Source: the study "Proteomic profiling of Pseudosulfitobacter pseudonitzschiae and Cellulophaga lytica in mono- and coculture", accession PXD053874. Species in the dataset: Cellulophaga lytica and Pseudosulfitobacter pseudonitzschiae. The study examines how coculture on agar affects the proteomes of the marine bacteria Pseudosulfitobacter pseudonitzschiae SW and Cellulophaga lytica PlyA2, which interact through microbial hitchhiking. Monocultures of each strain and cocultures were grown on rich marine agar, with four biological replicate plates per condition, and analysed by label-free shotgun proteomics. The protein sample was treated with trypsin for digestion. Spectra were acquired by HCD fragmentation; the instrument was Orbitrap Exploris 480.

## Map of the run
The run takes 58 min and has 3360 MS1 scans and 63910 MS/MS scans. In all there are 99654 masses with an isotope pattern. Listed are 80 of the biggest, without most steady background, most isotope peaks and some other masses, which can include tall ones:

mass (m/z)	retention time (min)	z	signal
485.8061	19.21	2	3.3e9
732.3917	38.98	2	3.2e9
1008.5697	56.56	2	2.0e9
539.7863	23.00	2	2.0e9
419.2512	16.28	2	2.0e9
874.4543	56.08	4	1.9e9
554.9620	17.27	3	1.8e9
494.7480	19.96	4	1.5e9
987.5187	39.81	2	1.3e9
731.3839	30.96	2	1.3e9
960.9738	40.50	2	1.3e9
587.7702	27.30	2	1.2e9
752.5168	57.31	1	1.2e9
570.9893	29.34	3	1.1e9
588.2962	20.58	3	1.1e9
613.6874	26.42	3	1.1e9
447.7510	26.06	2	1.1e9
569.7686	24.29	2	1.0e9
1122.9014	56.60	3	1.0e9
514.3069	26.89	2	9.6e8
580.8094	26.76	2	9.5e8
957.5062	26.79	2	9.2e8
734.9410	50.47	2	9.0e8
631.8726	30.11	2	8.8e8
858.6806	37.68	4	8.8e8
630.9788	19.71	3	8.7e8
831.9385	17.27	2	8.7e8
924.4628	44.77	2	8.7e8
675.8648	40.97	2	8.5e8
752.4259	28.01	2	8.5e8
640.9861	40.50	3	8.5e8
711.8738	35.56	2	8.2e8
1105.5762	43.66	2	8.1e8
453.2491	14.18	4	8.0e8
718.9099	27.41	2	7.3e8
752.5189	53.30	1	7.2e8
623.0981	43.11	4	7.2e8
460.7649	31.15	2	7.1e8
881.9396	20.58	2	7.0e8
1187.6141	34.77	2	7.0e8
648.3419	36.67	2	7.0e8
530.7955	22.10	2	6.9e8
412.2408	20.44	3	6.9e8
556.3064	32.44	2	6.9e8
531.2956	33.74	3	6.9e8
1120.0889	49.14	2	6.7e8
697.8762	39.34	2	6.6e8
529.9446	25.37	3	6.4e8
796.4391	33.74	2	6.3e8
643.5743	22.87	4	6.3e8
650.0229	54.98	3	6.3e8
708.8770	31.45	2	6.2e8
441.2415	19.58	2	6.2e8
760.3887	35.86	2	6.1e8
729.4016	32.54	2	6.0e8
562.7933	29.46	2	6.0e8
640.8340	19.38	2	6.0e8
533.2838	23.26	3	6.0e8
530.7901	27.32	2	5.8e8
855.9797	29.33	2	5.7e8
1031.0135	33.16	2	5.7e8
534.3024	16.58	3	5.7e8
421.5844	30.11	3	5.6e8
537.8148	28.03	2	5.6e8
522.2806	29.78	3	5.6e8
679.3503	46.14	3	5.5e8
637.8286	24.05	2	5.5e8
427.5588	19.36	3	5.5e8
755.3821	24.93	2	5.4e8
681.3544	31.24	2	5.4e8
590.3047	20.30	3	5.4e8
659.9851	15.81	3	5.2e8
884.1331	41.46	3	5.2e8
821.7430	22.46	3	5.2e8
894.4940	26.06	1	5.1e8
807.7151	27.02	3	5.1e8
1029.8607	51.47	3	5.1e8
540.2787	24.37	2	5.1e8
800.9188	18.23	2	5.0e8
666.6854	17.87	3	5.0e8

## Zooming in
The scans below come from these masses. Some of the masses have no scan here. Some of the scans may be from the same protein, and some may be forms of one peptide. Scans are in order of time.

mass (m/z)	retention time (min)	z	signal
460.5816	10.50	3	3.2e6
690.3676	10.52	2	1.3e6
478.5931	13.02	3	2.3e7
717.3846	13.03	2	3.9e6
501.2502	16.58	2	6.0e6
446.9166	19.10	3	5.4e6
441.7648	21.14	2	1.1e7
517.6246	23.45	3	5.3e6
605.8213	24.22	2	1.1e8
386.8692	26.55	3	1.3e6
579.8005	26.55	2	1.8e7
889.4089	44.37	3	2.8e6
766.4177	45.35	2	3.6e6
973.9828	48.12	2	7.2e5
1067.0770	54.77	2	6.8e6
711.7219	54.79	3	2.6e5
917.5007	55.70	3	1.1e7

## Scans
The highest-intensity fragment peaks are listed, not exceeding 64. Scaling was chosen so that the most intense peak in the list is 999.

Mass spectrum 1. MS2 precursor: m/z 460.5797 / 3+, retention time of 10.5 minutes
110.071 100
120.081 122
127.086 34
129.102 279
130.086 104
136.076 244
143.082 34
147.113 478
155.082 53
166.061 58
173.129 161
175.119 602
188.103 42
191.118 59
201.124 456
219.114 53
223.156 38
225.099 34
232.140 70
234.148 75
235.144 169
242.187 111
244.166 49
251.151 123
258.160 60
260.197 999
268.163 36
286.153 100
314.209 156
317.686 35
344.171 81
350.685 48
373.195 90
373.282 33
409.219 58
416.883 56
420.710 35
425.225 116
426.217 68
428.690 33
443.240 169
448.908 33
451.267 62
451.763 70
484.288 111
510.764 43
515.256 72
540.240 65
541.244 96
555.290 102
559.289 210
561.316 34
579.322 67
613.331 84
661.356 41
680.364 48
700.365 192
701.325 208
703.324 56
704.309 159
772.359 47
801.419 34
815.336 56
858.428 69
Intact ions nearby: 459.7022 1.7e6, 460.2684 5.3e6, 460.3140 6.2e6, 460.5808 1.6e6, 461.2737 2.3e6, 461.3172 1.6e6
Interpreted peaks: 110.071 is H immonium, 129.102 is y1-H2O, 130.086 is y1-NH3, 147.113 is y1, 223.156 is a2, 242.187 is y2-H2O, 251.151 is b2, 260.197 is y2, 350.685 is y6^2+, 409.219 is b4, 420.710 is y8-H2O^2+, 484.288 is y4, 561.316 is b6-H2O, 579.322 is b6, 613.331 is y5, 680.364 is b7, 700.365 is y6, 801.419 is y7, 858.428 is y8
Candidates, best first:
1) IHTGIGTSESHIK: fairly confident, 90%
From: 2-isopropylmalate synthase (Celly_2672, F0RAC6)

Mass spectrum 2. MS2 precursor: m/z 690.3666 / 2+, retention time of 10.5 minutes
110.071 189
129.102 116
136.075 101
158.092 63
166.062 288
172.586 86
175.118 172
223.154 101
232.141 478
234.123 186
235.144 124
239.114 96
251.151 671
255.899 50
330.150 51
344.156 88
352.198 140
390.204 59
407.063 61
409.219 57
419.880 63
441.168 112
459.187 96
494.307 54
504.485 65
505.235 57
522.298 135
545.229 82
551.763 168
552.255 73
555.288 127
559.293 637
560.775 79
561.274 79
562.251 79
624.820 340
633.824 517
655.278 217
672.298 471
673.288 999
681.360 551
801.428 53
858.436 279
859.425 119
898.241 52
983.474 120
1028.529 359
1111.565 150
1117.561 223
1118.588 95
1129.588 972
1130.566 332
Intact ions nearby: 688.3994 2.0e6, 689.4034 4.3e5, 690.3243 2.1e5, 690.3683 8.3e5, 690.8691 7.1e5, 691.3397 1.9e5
Same neutral mass as scan 1, in a different charge state and at about the same time. The peaks in common include that scan's b2, b4 and y8.
Interpreted peaks: 110.071 is H immonium, 129.102 is y1-H2O, 223.154 is a2, 239.114 is internal HT, 251.151 is b2, 352.198 is b3, 409.219 is b4, 494.307 is a5, 522.298 is b5, 551.763 is b11-H2O^2+, 560.775 is b11^2+, 561.274 is b11^2+ isotope, 624.820 is y12-H2O^2+, 633.824 is y12^2+, 681.360 is p-H2O^2+, 858.436 is y8, 983.474 is b10, 1028.529 is y10, 1111.565 is y11-H2O, 1129.588 is y11
Candidates, best first:
1) IHTGIGTSESHIK: confident, 99%
From: 2-isopropylmalate synthase (Celly_2672, F0RAC6)

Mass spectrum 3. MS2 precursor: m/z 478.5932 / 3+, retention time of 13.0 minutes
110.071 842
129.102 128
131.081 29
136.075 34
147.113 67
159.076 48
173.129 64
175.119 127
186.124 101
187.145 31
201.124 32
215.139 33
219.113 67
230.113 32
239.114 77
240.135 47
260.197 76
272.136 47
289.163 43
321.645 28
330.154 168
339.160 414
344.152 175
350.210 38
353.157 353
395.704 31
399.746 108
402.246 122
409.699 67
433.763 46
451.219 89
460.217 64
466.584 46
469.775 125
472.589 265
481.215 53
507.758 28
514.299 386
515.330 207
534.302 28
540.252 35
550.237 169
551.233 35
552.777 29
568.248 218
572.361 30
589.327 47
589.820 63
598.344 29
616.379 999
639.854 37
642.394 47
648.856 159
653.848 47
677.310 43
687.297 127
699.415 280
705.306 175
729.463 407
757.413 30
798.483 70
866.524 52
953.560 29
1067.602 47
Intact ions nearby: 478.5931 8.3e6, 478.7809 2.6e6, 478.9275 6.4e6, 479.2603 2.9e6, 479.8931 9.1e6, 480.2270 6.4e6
Interpreted peaks: 110.071 is H immonium, 175.119 is y1, 187.145 is internal IT-CO, 215.139 is internal IT, 230.113 is internal TQ, 239.114 is b2, 272.136 is y2-NH3, 289.163 is y2, 344.152 is b6-H2O^2+, 353.157 is b6^2+, 402.246 is y3, 409.699 is b7^2+, 433.763 is y7^2+, 451.219 is b8-H2O^2+, 472.589 is p-H2O^3+, 481.215 is b4, 507.758 is b9-H2O^2+, 515.330 is y4, 534.302 is y9^2+, 540.252 is a5, 550.237 is b5-H2O, 568.248 is b5, 589.327 is y10-H2O^2+, 589.820 is y10-NH3^2+, 616.379 is y5, 639.854 is y11-H2O^2+, 648.856 is y11^2+, 677.310 is a6, 687.297 is b6-H2O, 705.306 is b6, 729.463 is y6, 866.524 is y7, 953.560 is y8, 1067.602 is y9
Candidates, best first:
1) HTQNSHITLINR: confident, 99%
From: Glutamyl-tRNA reductase (hemA, F0R9N9)

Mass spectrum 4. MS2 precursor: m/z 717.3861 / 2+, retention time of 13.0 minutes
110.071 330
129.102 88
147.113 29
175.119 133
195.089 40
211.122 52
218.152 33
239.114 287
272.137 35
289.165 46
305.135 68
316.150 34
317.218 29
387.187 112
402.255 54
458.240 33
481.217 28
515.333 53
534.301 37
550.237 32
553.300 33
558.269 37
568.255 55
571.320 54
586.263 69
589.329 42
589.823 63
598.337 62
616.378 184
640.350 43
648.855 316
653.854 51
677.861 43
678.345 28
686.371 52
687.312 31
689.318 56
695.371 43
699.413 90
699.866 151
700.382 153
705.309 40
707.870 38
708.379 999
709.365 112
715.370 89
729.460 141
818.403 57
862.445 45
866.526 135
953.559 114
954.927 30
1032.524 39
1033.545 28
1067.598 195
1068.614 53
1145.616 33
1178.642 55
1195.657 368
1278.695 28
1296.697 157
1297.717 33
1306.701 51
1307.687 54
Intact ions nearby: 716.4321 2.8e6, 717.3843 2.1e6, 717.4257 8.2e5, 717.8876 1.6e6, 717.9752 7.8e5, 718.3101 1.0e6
The same neutral mass as scan 3, at another charge and at about the same time. Shared peaks include scan 3's y4, y5, y6, y7, y8, y9, y9^2+ and y11^2+.
Interpreted peaks: 110.071 is H immonium, 175.119 is y1, 211.122 is a2, 239.114 is b2, 272.137 is y2-NH3, 289.165 is y2, 481.217 is b4, 515.333 is y4, 534.301 is y9^2+, 550.237 is b5-H2O, 568.255 is b5, 589.329 is y10-H2O^2+, 589.823 is y10-NH3^2+, 598.337 is y10^2+, 616.378 is y5, 640.350 is y11-NH3^2+, 648.855 is y11^2+, 705.309 is b6, 708.379 is p-H2O^2+, 729.460 is y6, 818.403 is b7, 866.526 is y7, 953.559 is y8, 1032.524 is b9, 1067.598 is y9, 1145.616 is b10, 1178.642 is y10-NH3, 1195.657 is y10, 1278.695 is y11-H2O, 1296.697 is y11
Candidates, best first:
1) HTQNSHITLINR: confident, 99%
From: Glutamyl-tRNA reductase (hemA, F0R9N9)

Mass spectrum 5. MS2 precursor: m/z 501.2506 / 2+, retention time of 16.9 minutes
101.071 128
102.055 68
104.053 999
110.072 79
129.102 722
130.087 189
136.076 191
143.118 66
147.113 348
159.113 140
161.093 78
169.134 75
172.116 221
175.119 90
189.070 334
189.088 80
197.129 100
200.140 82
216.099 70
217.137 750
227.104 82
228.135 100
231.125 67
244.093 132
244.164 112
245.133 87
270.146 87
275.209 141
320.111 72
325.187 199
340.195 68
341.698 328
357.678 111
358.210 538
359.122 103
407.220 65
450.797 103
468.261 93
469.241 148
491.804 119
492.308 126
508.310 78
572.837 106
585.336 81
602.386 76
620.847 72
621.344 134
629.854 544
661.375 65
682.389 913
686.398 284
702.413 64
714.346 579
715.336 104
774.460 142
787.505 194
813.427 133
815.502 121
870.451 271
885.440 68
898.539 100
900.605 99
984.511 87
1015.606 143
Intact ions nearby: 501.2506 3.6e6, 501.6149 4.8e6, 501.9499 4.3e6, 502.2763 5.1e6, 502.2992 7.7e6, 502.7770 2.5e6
Interpreted peaks: 101.071 is Q immonium, 104.053 is M immonium, 129.102 is y1-H2O, 130.087 is y1-NH3, 147.113 is y1, 189.070 is b2, 320.111 is b3, 325.187 is internal PVQ, 341.698 is y6^2+, 358.210 is y3, 407.220 is y7^2+, 469.241 is y4-NH3, 585.336 is y5, 682.389 is y6, 813.427 is y7, 870.451 is y8
Candidates, best first:
1) MGMPVQPNK: confident, 99%
From: 2-isopropylmalate synthase (Celly_2672, F0RAC6)

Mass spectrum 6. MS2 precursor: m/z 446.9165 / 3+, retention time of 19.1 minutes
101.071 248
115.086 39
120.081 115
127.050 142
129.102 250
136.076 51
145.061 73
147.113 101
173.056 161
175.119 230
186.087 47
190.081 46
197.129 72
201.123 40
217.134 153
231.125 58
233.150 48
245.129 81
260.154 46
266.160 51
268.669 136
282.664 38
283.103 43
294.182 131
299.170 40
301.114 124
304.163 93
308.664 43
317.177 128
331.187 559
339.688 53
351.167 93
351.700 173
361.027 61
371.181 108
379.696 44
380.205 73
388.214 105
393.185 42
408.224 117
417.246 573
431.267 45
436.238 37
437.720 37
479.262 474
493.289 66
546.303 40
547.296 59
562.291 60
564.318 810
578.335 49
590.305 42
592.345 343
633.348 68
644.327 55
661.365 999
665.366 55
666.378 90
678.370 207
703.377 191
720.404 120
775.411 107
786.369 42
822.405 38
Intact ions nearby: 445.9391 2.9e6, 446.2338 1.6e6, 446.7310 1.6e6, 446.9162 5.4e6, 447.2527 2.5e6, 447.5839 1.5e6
Interpreted peaks: 120.081 is F immonium, 175.119 is y1, 186.087 is internal AN, 217.134 is internal PF-CO, 245.129 is internal PF, 266.160 is b2, 282.664 is b5^2+, 299.170 is internal NLA, 304.163 is y2, 331.187 is y5^2+, 339.688 is b6^2+, 379.696 is b7-NH3^2+, 380.205 is b3, 388.214 is b7^2+, 417.246 is y3, 493.289 is b4, 546.303 is y4-H2O, 547.296 is b5-NH3, 564.318 is b5, 661.365 is y5, 678.370 is b6, 775.411 is b7
Candidates, best first:
1) KHNLANPFIER: confident, 99%
From: Glutamyl-tRNA reductase (hemA, F0R9N9)
Probable co-eluting peptide: GDQLANFK, charge 2, m/z 446.73; its peaks: 147.113 is y1, 173.056 is b2, 294.182 is y2, 301.114 is b3, 408.224 is y3, 479.262 is y4, 592.345 is y5, 720.404 is y6

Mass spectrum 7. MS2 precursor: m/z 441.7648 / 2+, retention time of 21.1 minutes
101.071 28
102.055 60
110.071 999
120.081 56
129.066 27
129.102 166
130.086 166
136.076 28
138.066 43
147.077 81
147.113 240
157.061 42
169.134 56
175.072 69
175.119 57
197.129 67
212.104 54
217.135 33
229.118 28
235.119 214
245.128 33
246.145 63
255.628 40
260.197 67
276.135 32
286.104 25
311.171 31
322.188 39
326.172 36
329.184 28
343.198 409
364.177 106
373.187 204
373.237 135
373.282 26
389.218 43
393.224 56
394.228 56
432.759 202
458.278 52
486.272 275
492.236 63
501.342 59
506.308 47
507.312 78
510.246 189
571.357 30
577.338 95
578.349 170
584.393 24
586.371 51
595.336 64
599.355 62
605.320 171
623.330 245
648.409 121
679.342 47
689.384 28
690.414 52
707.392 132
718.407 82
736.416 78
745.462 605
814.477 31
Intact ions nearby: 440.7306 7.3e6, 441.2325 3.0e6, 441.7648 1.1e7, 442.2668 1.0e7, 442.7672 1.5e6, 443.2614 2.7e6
Interpreted peaks: 101.071 is Q immonium, 110.071 is H immonium, 120.081 is F immonium, 129.102 is y1-H2O, 130.086 is y1-NH3, 147.113 is y1, 217.135 is internal PF-CO, 235.119 is b2, 245.128 is internal PF, 255.628 is b4^2+, 260.197 is y2, 276.135 is internal FQ, 364.177 is b3-H2O, 373.187 is internal PFQ, 373.237 is y6^2+, 373.282 is y3, 389.218 is internal FQL, 432.759 is p-H2O^2+, 486.272 is internal PFQL, 492.236 is b4-H2O, 501.342 is y4, 510.246 is b4, 595.336 is a5, 599.355 is internal PFQLI, 605.320 is b5-H2O, 623.330 is b5, 648.409 is y5, 718.407 is b6-H2O, 736.416 is b6, 745.462 is y6
Candidates, best first:
1) HPFQLIK: confident, 99%
From: Glutamyl-tRNA reductase (hemA, F0R9N9)

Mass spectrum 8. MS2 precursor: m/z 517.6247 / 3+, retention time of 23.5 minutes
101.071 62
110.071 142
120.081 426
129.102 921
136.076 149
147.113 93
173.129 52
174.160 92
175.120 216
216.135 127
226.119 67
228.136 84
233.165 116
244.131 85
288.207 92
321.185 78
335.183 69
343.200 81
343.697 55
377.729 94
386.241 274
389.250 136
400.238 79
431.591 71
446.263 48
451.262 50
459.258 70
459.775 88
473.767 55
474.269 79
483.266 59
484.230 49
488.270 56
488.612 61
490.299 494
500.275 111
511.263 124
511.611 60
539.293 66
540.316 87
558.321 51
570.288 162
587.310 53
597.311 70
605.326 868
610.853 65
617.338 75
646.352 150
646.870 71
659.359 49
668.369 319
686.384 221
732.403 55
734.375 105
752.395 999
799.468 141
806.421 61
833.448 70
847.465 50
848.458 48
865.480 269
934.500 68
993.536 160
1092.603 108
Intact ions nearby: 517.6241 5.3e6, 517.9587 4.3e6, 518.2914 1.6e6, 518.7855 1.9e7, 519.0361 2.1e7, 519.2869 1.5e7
Interpreted peaks: 101.071 is Q immonium, 120.081 is F immonium, 175.120 is y1, 216.135 is b2, 228.136 is internal VQ, 244.131 is internal KD, 288.207 is y2, 335.183 is b6-NH3^2+, 343.200 is internal DKV, 343.697 is b6^2+, 389.250 is y3, 400.238 is b7^2+, 459.258 is b4, 473.767 is b8^2+, 488.270 is y8-H2O^2+, 488.612 is y12^3+, 490.299 is y4, 540.316 is b5-H2O, 558.321 is b5, 587.310 is y5-H2O, 605.326 is y5, 610.853 is y10^2+, 659.359 is y11-H2O^2+, 668.369 is y11^2+, 686.384 is b6, 752.395 is y6, 799.468 is b7, 847.465 is y7-H2O, 848.458 is y7-NH3, 865.480 is y7, 993.536 is y8, 1092.603 is y9
Candidates, best first:
1) SKDKVQIFDTTLR: confident, 99%
From: 2-isopropylmalate synthase (Celly_2672, F0RAC6)

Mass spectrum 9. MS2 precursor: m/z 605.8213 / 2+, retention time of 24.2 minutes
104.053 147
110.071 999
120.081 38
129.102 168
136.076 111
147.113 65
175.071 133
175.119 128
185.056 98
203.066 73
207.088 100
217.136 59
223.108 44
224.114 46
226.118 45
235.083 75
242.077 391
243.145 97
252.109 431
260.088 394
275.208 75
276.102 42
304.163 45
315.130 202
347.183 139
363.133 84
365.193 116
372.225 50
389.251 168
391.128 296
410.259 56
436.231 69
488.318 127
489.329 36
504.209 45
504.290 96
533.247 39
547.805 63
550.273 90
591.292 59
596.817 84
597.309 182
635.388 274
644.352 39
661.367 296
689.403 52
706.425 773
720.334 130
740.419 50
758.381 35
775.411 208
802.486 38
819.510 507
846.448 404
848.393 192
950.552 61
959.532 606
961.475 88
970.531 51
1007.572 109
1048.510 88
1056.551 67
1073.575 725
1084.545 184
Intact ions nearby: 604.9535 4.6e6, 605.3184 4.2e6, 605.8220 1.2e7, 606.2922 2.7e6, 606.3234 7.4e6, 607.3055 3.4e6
Compared with scan 6, the neutral mass is about 128.10 Da lighter. The peaks in common include scan 6's y1, y2 and y5. Shifted by that mass: scan 6's b3 to 252.109 (b2 here), b4 to 365.193 (b3 here), b6 to 550.273 (b5 here).
Interpreted peaks: 110.071 is H immonium, 120.081 is F immonium, 175.119 is y1, 224.114 is a2, 235.083 is b2-NH3, 252.109 is b2, 304.163 is y2, 347.183 is b3-H2O, 365.193 is b3, 436.231 is b4, 533.247 is b5-NH3, 550.273 is b5, 596.817 is p-H2O^2+, 597.309 is p-NH3^2+, 661.367 is y5, 758.381 is y6-NH3, 775.411 is y6, 846.448 is y7, 959.532 is y8, 1056.551 is y9-NH3, 1073.575 is y9
Candidates, best first:
1) HNLANPFIER: confident, 99%
From: Glutamyl-tRNA reductase (hemA, F0R9N9)
Probable co-eluting peptide: DSGMIAFVNKK, charge 2, m/z 605.32; its peaks: 147.113 is y1, 203.066 is b2, 260.088 is b3, 275.208 is y2, 389.251 is y3, 391.128 is b4, 488.318 is y4, 504.209 is b5, 635.388 is y5, 706.425 is y6, 819.510 is y7, 950.552 is y8, 1007.572 is y9

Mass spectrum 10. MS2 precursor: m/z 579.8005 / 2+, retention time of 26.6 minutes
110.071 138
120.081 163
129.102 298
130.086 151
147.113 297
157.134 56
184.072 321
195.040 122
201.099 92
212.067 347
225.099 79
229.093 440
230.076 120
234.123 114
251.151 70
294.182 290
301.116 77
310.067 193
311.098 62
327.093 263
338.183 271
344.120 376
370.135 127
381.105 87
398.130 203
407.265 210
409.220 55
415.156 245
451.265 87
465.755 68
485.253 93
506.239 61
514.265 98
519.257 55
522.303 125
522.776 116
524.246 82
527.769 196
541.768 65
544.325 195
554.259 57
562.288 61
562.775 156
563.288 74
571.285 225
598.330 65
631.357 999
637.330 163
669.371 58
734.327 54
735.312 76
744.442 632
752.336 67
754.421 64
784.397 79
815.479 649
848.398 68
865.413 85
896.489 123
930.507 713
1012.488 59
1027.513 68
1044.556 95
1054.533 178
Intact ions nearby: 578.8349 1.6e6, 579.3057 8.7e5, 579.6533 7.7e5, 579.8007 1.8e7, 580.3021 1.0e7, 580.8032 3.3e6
Interpreted peaks: 110.071 is H immonium, 120.081 is F immonium, 129.102 is y1-H2O, 130.086 is y1-NH3, 147.113 is y1, 201.099 is a2, 212.067 is b2-NH3, 225.099 is internal SH, 229.093 is b2, 230.076 is internal ND, 251.151 is internal HL, 294.182 is y2, 301.116 is internal NDA, 327.093 is b3-NH3, 338.183 is internal ISH, 344.120 is b3, 398.130 is b4-NH3, 407.265 is y3, 409.220 is internal AISH, 415.156 is b4, 451.265 is internal ISHL, 465.755 is y8^2+, 485.253 is internal SHLF, 514.265 is y9-NH3^2+, 522.776 is y9^2+, 544.325 is y4, 571.285 is p-NH3^2+, 631.357 is y5, 734.327 is b7-H2O, 735.312 is b7-NH3, 744.442 is y6, 752.336 is b7, 815.479 is y7, 848.398 is b8-NH3, 865.413 is b8, 930.507 is y8, 1012.488 is b9, 1027.513 is y9-NH3, 1044.556 is y9
Candidates, best first:
1) NNDAISHLFK: confident, 99%
From: Glutamyl-tRNA reductase (hemA, F0R9N9)

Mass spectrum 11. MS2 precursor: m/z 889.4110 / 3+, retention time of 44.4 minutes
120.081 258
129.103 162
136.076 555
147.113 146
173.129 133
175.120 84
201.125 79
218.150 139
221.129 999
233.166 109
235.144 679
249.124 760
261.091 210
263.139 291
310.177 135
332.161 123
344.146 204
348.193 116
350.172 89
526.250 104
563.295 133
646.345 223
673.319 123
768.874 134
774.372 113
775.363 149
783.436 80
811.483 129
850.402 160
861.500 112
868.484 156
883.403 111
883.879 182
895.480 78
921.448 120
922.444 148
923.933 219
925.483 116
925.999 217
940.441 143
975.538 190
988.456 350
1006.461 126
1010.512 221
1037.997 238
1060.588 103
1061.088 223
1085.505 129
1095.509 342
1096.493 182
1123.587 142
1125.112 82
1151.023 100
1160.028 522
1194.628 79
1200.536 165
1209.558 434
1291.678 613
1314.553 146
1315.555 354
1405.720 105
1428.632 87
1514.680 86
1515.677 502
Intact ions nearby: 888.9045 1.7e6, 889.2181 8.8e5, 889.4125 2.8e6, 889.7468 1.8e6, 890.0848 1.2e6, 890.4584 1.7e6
Interpreted peaks: 120.081 is F immonium, 129.103 is y1-H2O, 136.076 is Y immonium, 147.113 is y1, 201.125 is y2-NH3, 218.150 is y2, 221.129 is a2, 249.124 is b2, 344.146 is internal VED, 348.193 is b3, 673.319 is b6-H2O, 768.874 is y14^2+, 850.402 is y15^2+, 883.403 is p-H2O^3+, 923.933 is y16^2+, 988.456 is y17^2+, 1037.997 is y18^2+, 1095.509 is y19^2+, 1151.023 is y20-H2O^2+, 1160.028 is y20^2+, 1209.558 is y21^2+
Candidates, best first:
1) TFVEDVEFYAEDAGRTDNEFLAK: fairly confident, 90%
From: 2-isopropylmalate synthase (Celly_2672, F0RAC6)

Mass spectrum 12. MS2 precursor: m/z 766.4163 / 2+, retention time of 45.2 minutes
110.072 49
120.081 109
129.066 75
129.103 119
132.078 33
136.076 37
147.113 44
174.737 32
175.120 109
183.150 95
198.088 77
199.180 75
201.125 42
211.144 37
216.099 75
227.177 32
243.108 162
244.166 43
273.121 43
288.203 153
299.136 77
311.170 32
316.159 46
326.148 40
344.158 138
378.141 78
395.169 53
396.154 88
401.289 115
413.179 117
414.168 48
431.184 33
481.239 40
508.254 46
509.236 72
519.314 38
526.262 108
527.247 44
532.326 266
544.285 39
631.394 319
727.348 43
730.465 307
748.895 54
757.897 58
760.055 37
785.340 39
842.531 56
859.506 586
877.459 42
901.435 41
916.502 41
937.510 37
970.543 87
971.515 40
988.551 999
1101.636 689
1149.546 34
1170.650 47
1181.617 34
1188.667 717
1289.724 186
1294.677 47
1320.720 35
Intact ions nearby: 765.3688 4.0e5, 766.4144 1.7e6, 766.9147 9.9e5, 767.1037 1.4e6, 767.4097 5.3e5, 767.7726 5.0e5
Interpreted peaks: 129.066 is b2, 175.120 is y1, 198.088 is internal NT-H2O, 199.180 is internal IL-CO, 201.125 is internal SL, 216.099 is internal NT, 227.177 is internal IL, 243.108 is b3, 273.121 is internal GNT, 288.203 is y2, 316.159 is a4, 326.148 is b4-H2O, 344.158 is b4, 401.289 is y3, 413.179 is b5-H2O, 414.168 is b5-NH3, 431.184 is b5, 526.262 is b6-H2O, 527.247 is b6-NH3, 532.326 is y4, 631.394 is y5, 730.465 is y6, 757.897 is p-NH3^2+, 785.340 is b8-NH3, 859.506 is y7, 901.435 is b9, 970.543 is y8-H2O, 971.515 is y8-NH3, 988.551 is y8, 1101.636 is y9, 1170.650 is y10-H2O, 1188.667 is y10, 1289.724 is y11
Candidates, best first:
1) AGNTSLEEVVMILR: confident, 99%
From: 2-isopropylmalate synthase (Celly_2672, F0RAC6)

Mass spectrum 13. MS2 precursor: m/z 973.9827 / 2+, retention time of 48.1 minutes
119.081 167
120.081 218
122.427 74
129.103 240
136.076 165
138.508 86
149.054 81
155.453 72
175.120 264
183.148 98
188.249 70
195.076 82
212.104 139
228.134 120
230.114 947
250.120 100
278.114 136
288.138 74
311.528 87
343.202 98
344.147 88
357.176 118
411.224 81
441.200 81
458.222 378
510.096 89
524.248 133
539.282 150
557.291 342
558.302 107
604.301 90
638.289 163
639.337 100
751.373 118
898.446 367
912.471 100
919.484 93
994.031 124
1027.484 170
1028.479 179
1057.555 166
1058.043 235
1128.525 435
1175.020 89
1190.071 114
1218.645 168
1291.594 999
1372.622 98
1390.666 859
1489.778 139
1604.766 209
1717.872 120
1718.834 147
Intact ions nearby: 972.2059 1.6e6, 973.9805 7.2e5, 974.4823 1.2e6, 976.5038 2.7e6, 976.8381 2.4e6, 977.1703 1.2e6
Interpreted peaks: 120.081 is F immonium, 136.076 is Y immonium, 175.120 is y1, 212.104 is b2-H2O, 228.134 is internal LN, 230.114 is b2, 250.120 is internal NY-CO, 278.114 is internal NY, 343.202 is b3, 357.176 is internal QLD, 441.200 is b4-NH3, 458.222 is b4, 524.248 is y4, 539.282 is b5-H2O, 557.291 is b5, 638.289 is y5, 639.337 is b6-NH3, 751.373 is y6, 898.446 is y7, 1027.484 is y8, 1028.479 is y8 isotope, 1128.525 is y9, 1291.594 is y10, 1390.666 is y11, 1604.766 is y13, 1717.872 is y14
Candidates, best first:
1) TQLDVVYTEFLNYADR: confident, 99%
From: 2-isopropylmalate synthase (Celly_2672, F0RAC6)

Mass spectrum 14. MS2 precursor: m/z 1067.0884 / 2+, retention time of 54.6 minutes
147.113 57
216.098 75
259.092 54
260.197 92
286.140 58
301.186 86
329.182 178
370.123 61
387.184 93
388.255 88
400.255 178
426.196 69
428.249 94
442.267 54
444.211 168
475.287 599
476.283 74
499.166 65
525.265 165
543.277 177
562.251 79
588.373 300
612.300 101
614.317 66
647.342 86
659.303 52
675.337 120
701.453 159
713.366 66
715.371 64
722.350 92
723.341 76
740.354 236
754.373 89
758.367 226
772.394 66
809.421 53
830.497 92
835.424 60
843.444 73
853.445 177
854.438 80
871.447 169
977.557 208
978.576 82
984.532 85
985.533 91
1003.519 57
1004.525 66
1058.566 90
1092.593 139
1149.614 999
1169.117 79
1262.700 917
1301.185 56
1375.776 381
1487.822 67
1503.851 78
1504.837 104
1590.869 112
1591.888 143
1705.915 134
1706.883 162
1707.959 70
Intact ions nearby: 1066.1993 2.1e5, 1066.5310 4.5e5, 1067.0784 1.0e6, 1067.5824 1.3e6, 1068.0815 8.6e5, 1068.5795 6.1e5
Interpreted peaks: 147.113 is y1, 216.098 is internal SQ, 260.197 is y2, 286.140 is internal GLD, 329.182 is internal SQI, 387.184 is internal TGLD, 388.255 is y3, 400.255 is a5, 428.249 is b5, 442.267 is internal SQIL, 444.211 is internal LDSQ, 475.287 is y4, 525.265 is b6-H2O, 543.277 is b6, 588.373 is y5, 612.300 is b7-H2O, 701.453 is y6, 740.354 is b8-H2O, 758.367 is b8, 830.497 is y7, 853.445 is y15^2+, 854.438 is b9-NH3, 871.447 is b9, 977.557 is y8, 984.532 is b10, 985.533 is b10 isotope, 1058.566 is p-NH3^2+, 1092.593 is y9, 1149.614 is y10, 1262.700 is y11, 1375.776 is y12, 1503.851 is y13, 1590.869 is y14, 1705.915 is y15
Candidates, best first:
1) VGTGLDSQILGDFEIISQLK: fairly confident, 90%
From: Glutamyl-tRNA reductase (hemA, F0R9N9)

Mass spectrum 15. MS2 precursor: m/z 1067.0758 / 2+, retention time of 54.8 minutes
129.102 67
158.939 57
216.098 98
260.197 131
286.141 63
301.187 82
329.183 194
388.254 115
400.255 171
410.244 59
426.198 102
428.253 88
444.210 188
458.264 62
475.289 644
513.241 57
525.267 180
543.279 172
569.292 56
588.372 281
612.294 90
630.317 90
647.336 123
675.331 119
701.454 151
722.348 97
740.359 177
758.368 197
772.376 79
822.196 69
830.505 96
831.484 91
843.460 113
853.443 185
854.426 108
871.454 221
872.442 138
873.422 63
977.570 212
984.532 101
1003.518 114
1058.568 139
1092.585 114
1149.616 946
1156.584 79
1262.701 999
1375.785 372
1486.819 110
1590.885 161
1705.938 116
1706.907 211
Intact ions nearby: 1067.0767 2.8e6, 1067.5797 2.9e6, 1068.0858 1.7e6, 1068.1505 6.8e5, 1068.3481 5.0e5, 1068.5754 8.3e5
Same precursor as scan 14 and at about the same time. The peaks in common include scan 14's y7, y8, y9, y10, y11, y12, y14 and y15^2+.
Interpreted peaks: 129.102 is a2, 216.098 is internal SQ, 260.197 is y2, 286.141 is internal GLD, 329.183 is internal SQI, 388.254 is y3, 400.255 is a5, 410.244 is b5-H2O, 428.253 is b5, 444.210 is internal LDSQ, 458.264 is y4-NH3, 475.289 is y4, 525.267 is b6-H2O, 543.279 is b6, 588.372 is y5, 612.294 is b7-H2O, 630.317 is b7, 701.454 is y6, 740.359 is b8-H2O, 758.368 is b8, 830.505 is y7, 843.460 is a9, 853.443 is y15^2+, 854.426 is b9-NH3, 871.454 is b9, 977.570 is y8, 984.532 is b10, 1058.568 is p-NH3^2+, 1092.585 is y9, 1149.616 is y10, 1156.584 is b12, 1262.701 is y11, 1375.785 is y12, 1486.819 is y13-NH3, 1590.885 is y14
Candidates, best first:
1) VGTGLDSQILGDFEIISQLK: confident, 99%
From: Glutamyl-tRNA reductase (hemA, F0R9N9)

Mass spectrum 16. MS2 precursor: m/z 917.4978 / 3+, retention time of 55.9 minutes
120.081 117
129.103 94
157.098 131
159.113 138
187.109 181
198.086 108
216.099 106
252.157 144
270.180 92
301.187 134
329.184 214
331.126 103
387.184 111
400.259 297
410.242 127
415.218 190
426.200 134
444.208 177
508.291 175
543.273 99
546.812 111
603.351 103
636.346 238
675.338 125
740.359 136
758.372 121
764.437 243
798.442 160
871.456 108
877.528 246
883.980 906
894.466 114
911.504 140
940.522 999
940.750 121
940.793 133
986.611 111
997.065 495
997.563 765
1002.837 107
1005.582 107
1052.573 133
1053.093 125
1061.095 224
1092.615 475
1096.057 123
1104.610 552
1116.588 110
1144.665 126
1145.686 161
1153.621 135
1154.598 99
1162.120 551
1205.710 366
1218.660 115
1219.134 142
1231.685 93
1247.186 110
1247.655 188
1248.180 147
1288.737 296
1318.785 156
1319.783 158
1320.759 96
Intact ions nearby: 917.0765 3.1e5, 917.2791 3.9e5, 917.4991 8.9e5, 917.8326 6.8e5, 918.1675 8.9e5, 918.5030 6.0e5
Against scan 14, the neutral mass is about 617.31 Da heavier. The peaks in common include scan 14's b6, b8 and b9. Shifted by that mass, divided by the ion's charge: that scan's y1 to 764.437 (y6 here), y3 to 1005.582 (y8 here), y4 to 1092.615 (y9 here), y6 to 1318.785 (y11 here), y15^2+ to 1162.120 (y20^2+ here).
Interpreted peaks: 120.081 is F immonium, 129.103 is a2, 157.098 is b2, 198.086 is internal SQ-H2O, 216.099 is internal SQ, 329.184 is internal SQI, 331.126 is internal DSQ, 410.242 is b5-H2O, 444.208 is internal LDSQ, 508.291 is y4, 543.273 is b6, 546.812 is y9^2+, 603.351 is y10^2+, 636.346 is y5, 740.359 is b8-H2O, 758.372 is b8, 764.437 is y6, 871.456 is b9, 877.528 is y7, 883.980 is y15^2+, 911.504 is p-H2O^3+, 940.522 is y16^2+, 997.065 is y17^2+, 997.563 is y17^2+ isotope, 1005.582 is y8, 1052.573 is y18-NH3^2+, 1061.095 is y18^2+, 1092.615 is y9, 1104.610 is y19^2+, 1153.621 is y20-NH3^2+, 1162.120 is y20^2+, 1205.710 is y10, 1218.660 is y21^2+, 1247.186 is y22^2+, 1318.785 is y11, 1319.783 is y11 isotope
Candidates, best first:
1) VGTGLDSQILGDFEIISQLKQSFVR: confident, 99%
From: Glutamyl-tRNA reductase (hemA, F0R9N9)

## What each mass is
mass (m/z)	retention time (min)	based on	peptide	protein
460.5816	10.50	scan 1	IHTGIGTSESHIK	2-isopropylmalate synthase (F0RAC6)
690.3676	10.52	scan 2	IHTGIGTSESHIK	2-isopropylmalate synthase (F0RAC6)
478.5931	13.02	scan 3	HTQNSHITLINR	hemA
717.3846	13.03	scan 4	HTQNSHITLINR	hemA
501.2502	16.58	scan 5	MGMPVQPNK	2-isopropylmalate synthase (F0RAC6)
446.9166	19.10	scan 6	KHNLANPFIER	hemA
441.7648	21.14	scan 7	HPFQLIK	hemA
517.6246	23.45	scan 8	SKDKVQIFDTTLR	2-isopropylmalate synthase (F0RAC6)
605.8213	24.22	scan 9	HNLANPFIER	hemA
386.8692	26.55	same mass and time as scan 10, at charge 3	NNDAISHLFK	hemA
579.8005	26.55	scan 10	NNDAISHLFK	hemA
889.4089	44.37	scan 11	TFVEDVEFYAEDAGRTDNEFLAK	2-isopropylmalate synthase (F0RAC6)
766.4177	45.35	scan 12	AGNTSLEEVVMILR	2-isopropylmalate synthase (F0RAC6)
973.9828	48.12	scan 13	TQLDVVYTEFLNYADR	2-isopropylmalate synthase (F0RAC6)
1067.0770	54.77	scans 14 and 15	VGTGLDSQILGDFEIISQLK	hemA
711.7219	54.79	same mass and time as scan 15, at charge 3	VGTGLDSQILGDFEIISQLK	hemA
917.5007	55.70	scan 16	VGTGLDSQILGDFEIISQLKQSFVR	hemA

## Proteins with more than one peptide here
- Scans 1, 2, 5, 8, 11, 12 and 13: 6 peptides of 2-isopropylmalate synthase (Celly_2672, F0RAC6). These scans cover residues 2-14, 97-109, 132-154, 237-250, 277-285 and 351-366 of its 390 residues.
- Scans 3, 4, 6, 7, 9, 10, 14, 15 and 16: 7 peptides of Glutamyl-tRNA reductase (hemA, F0R9N9). These scans cover residues 69-75, 97-131, 134-144 and 208-219 of its 419 residues.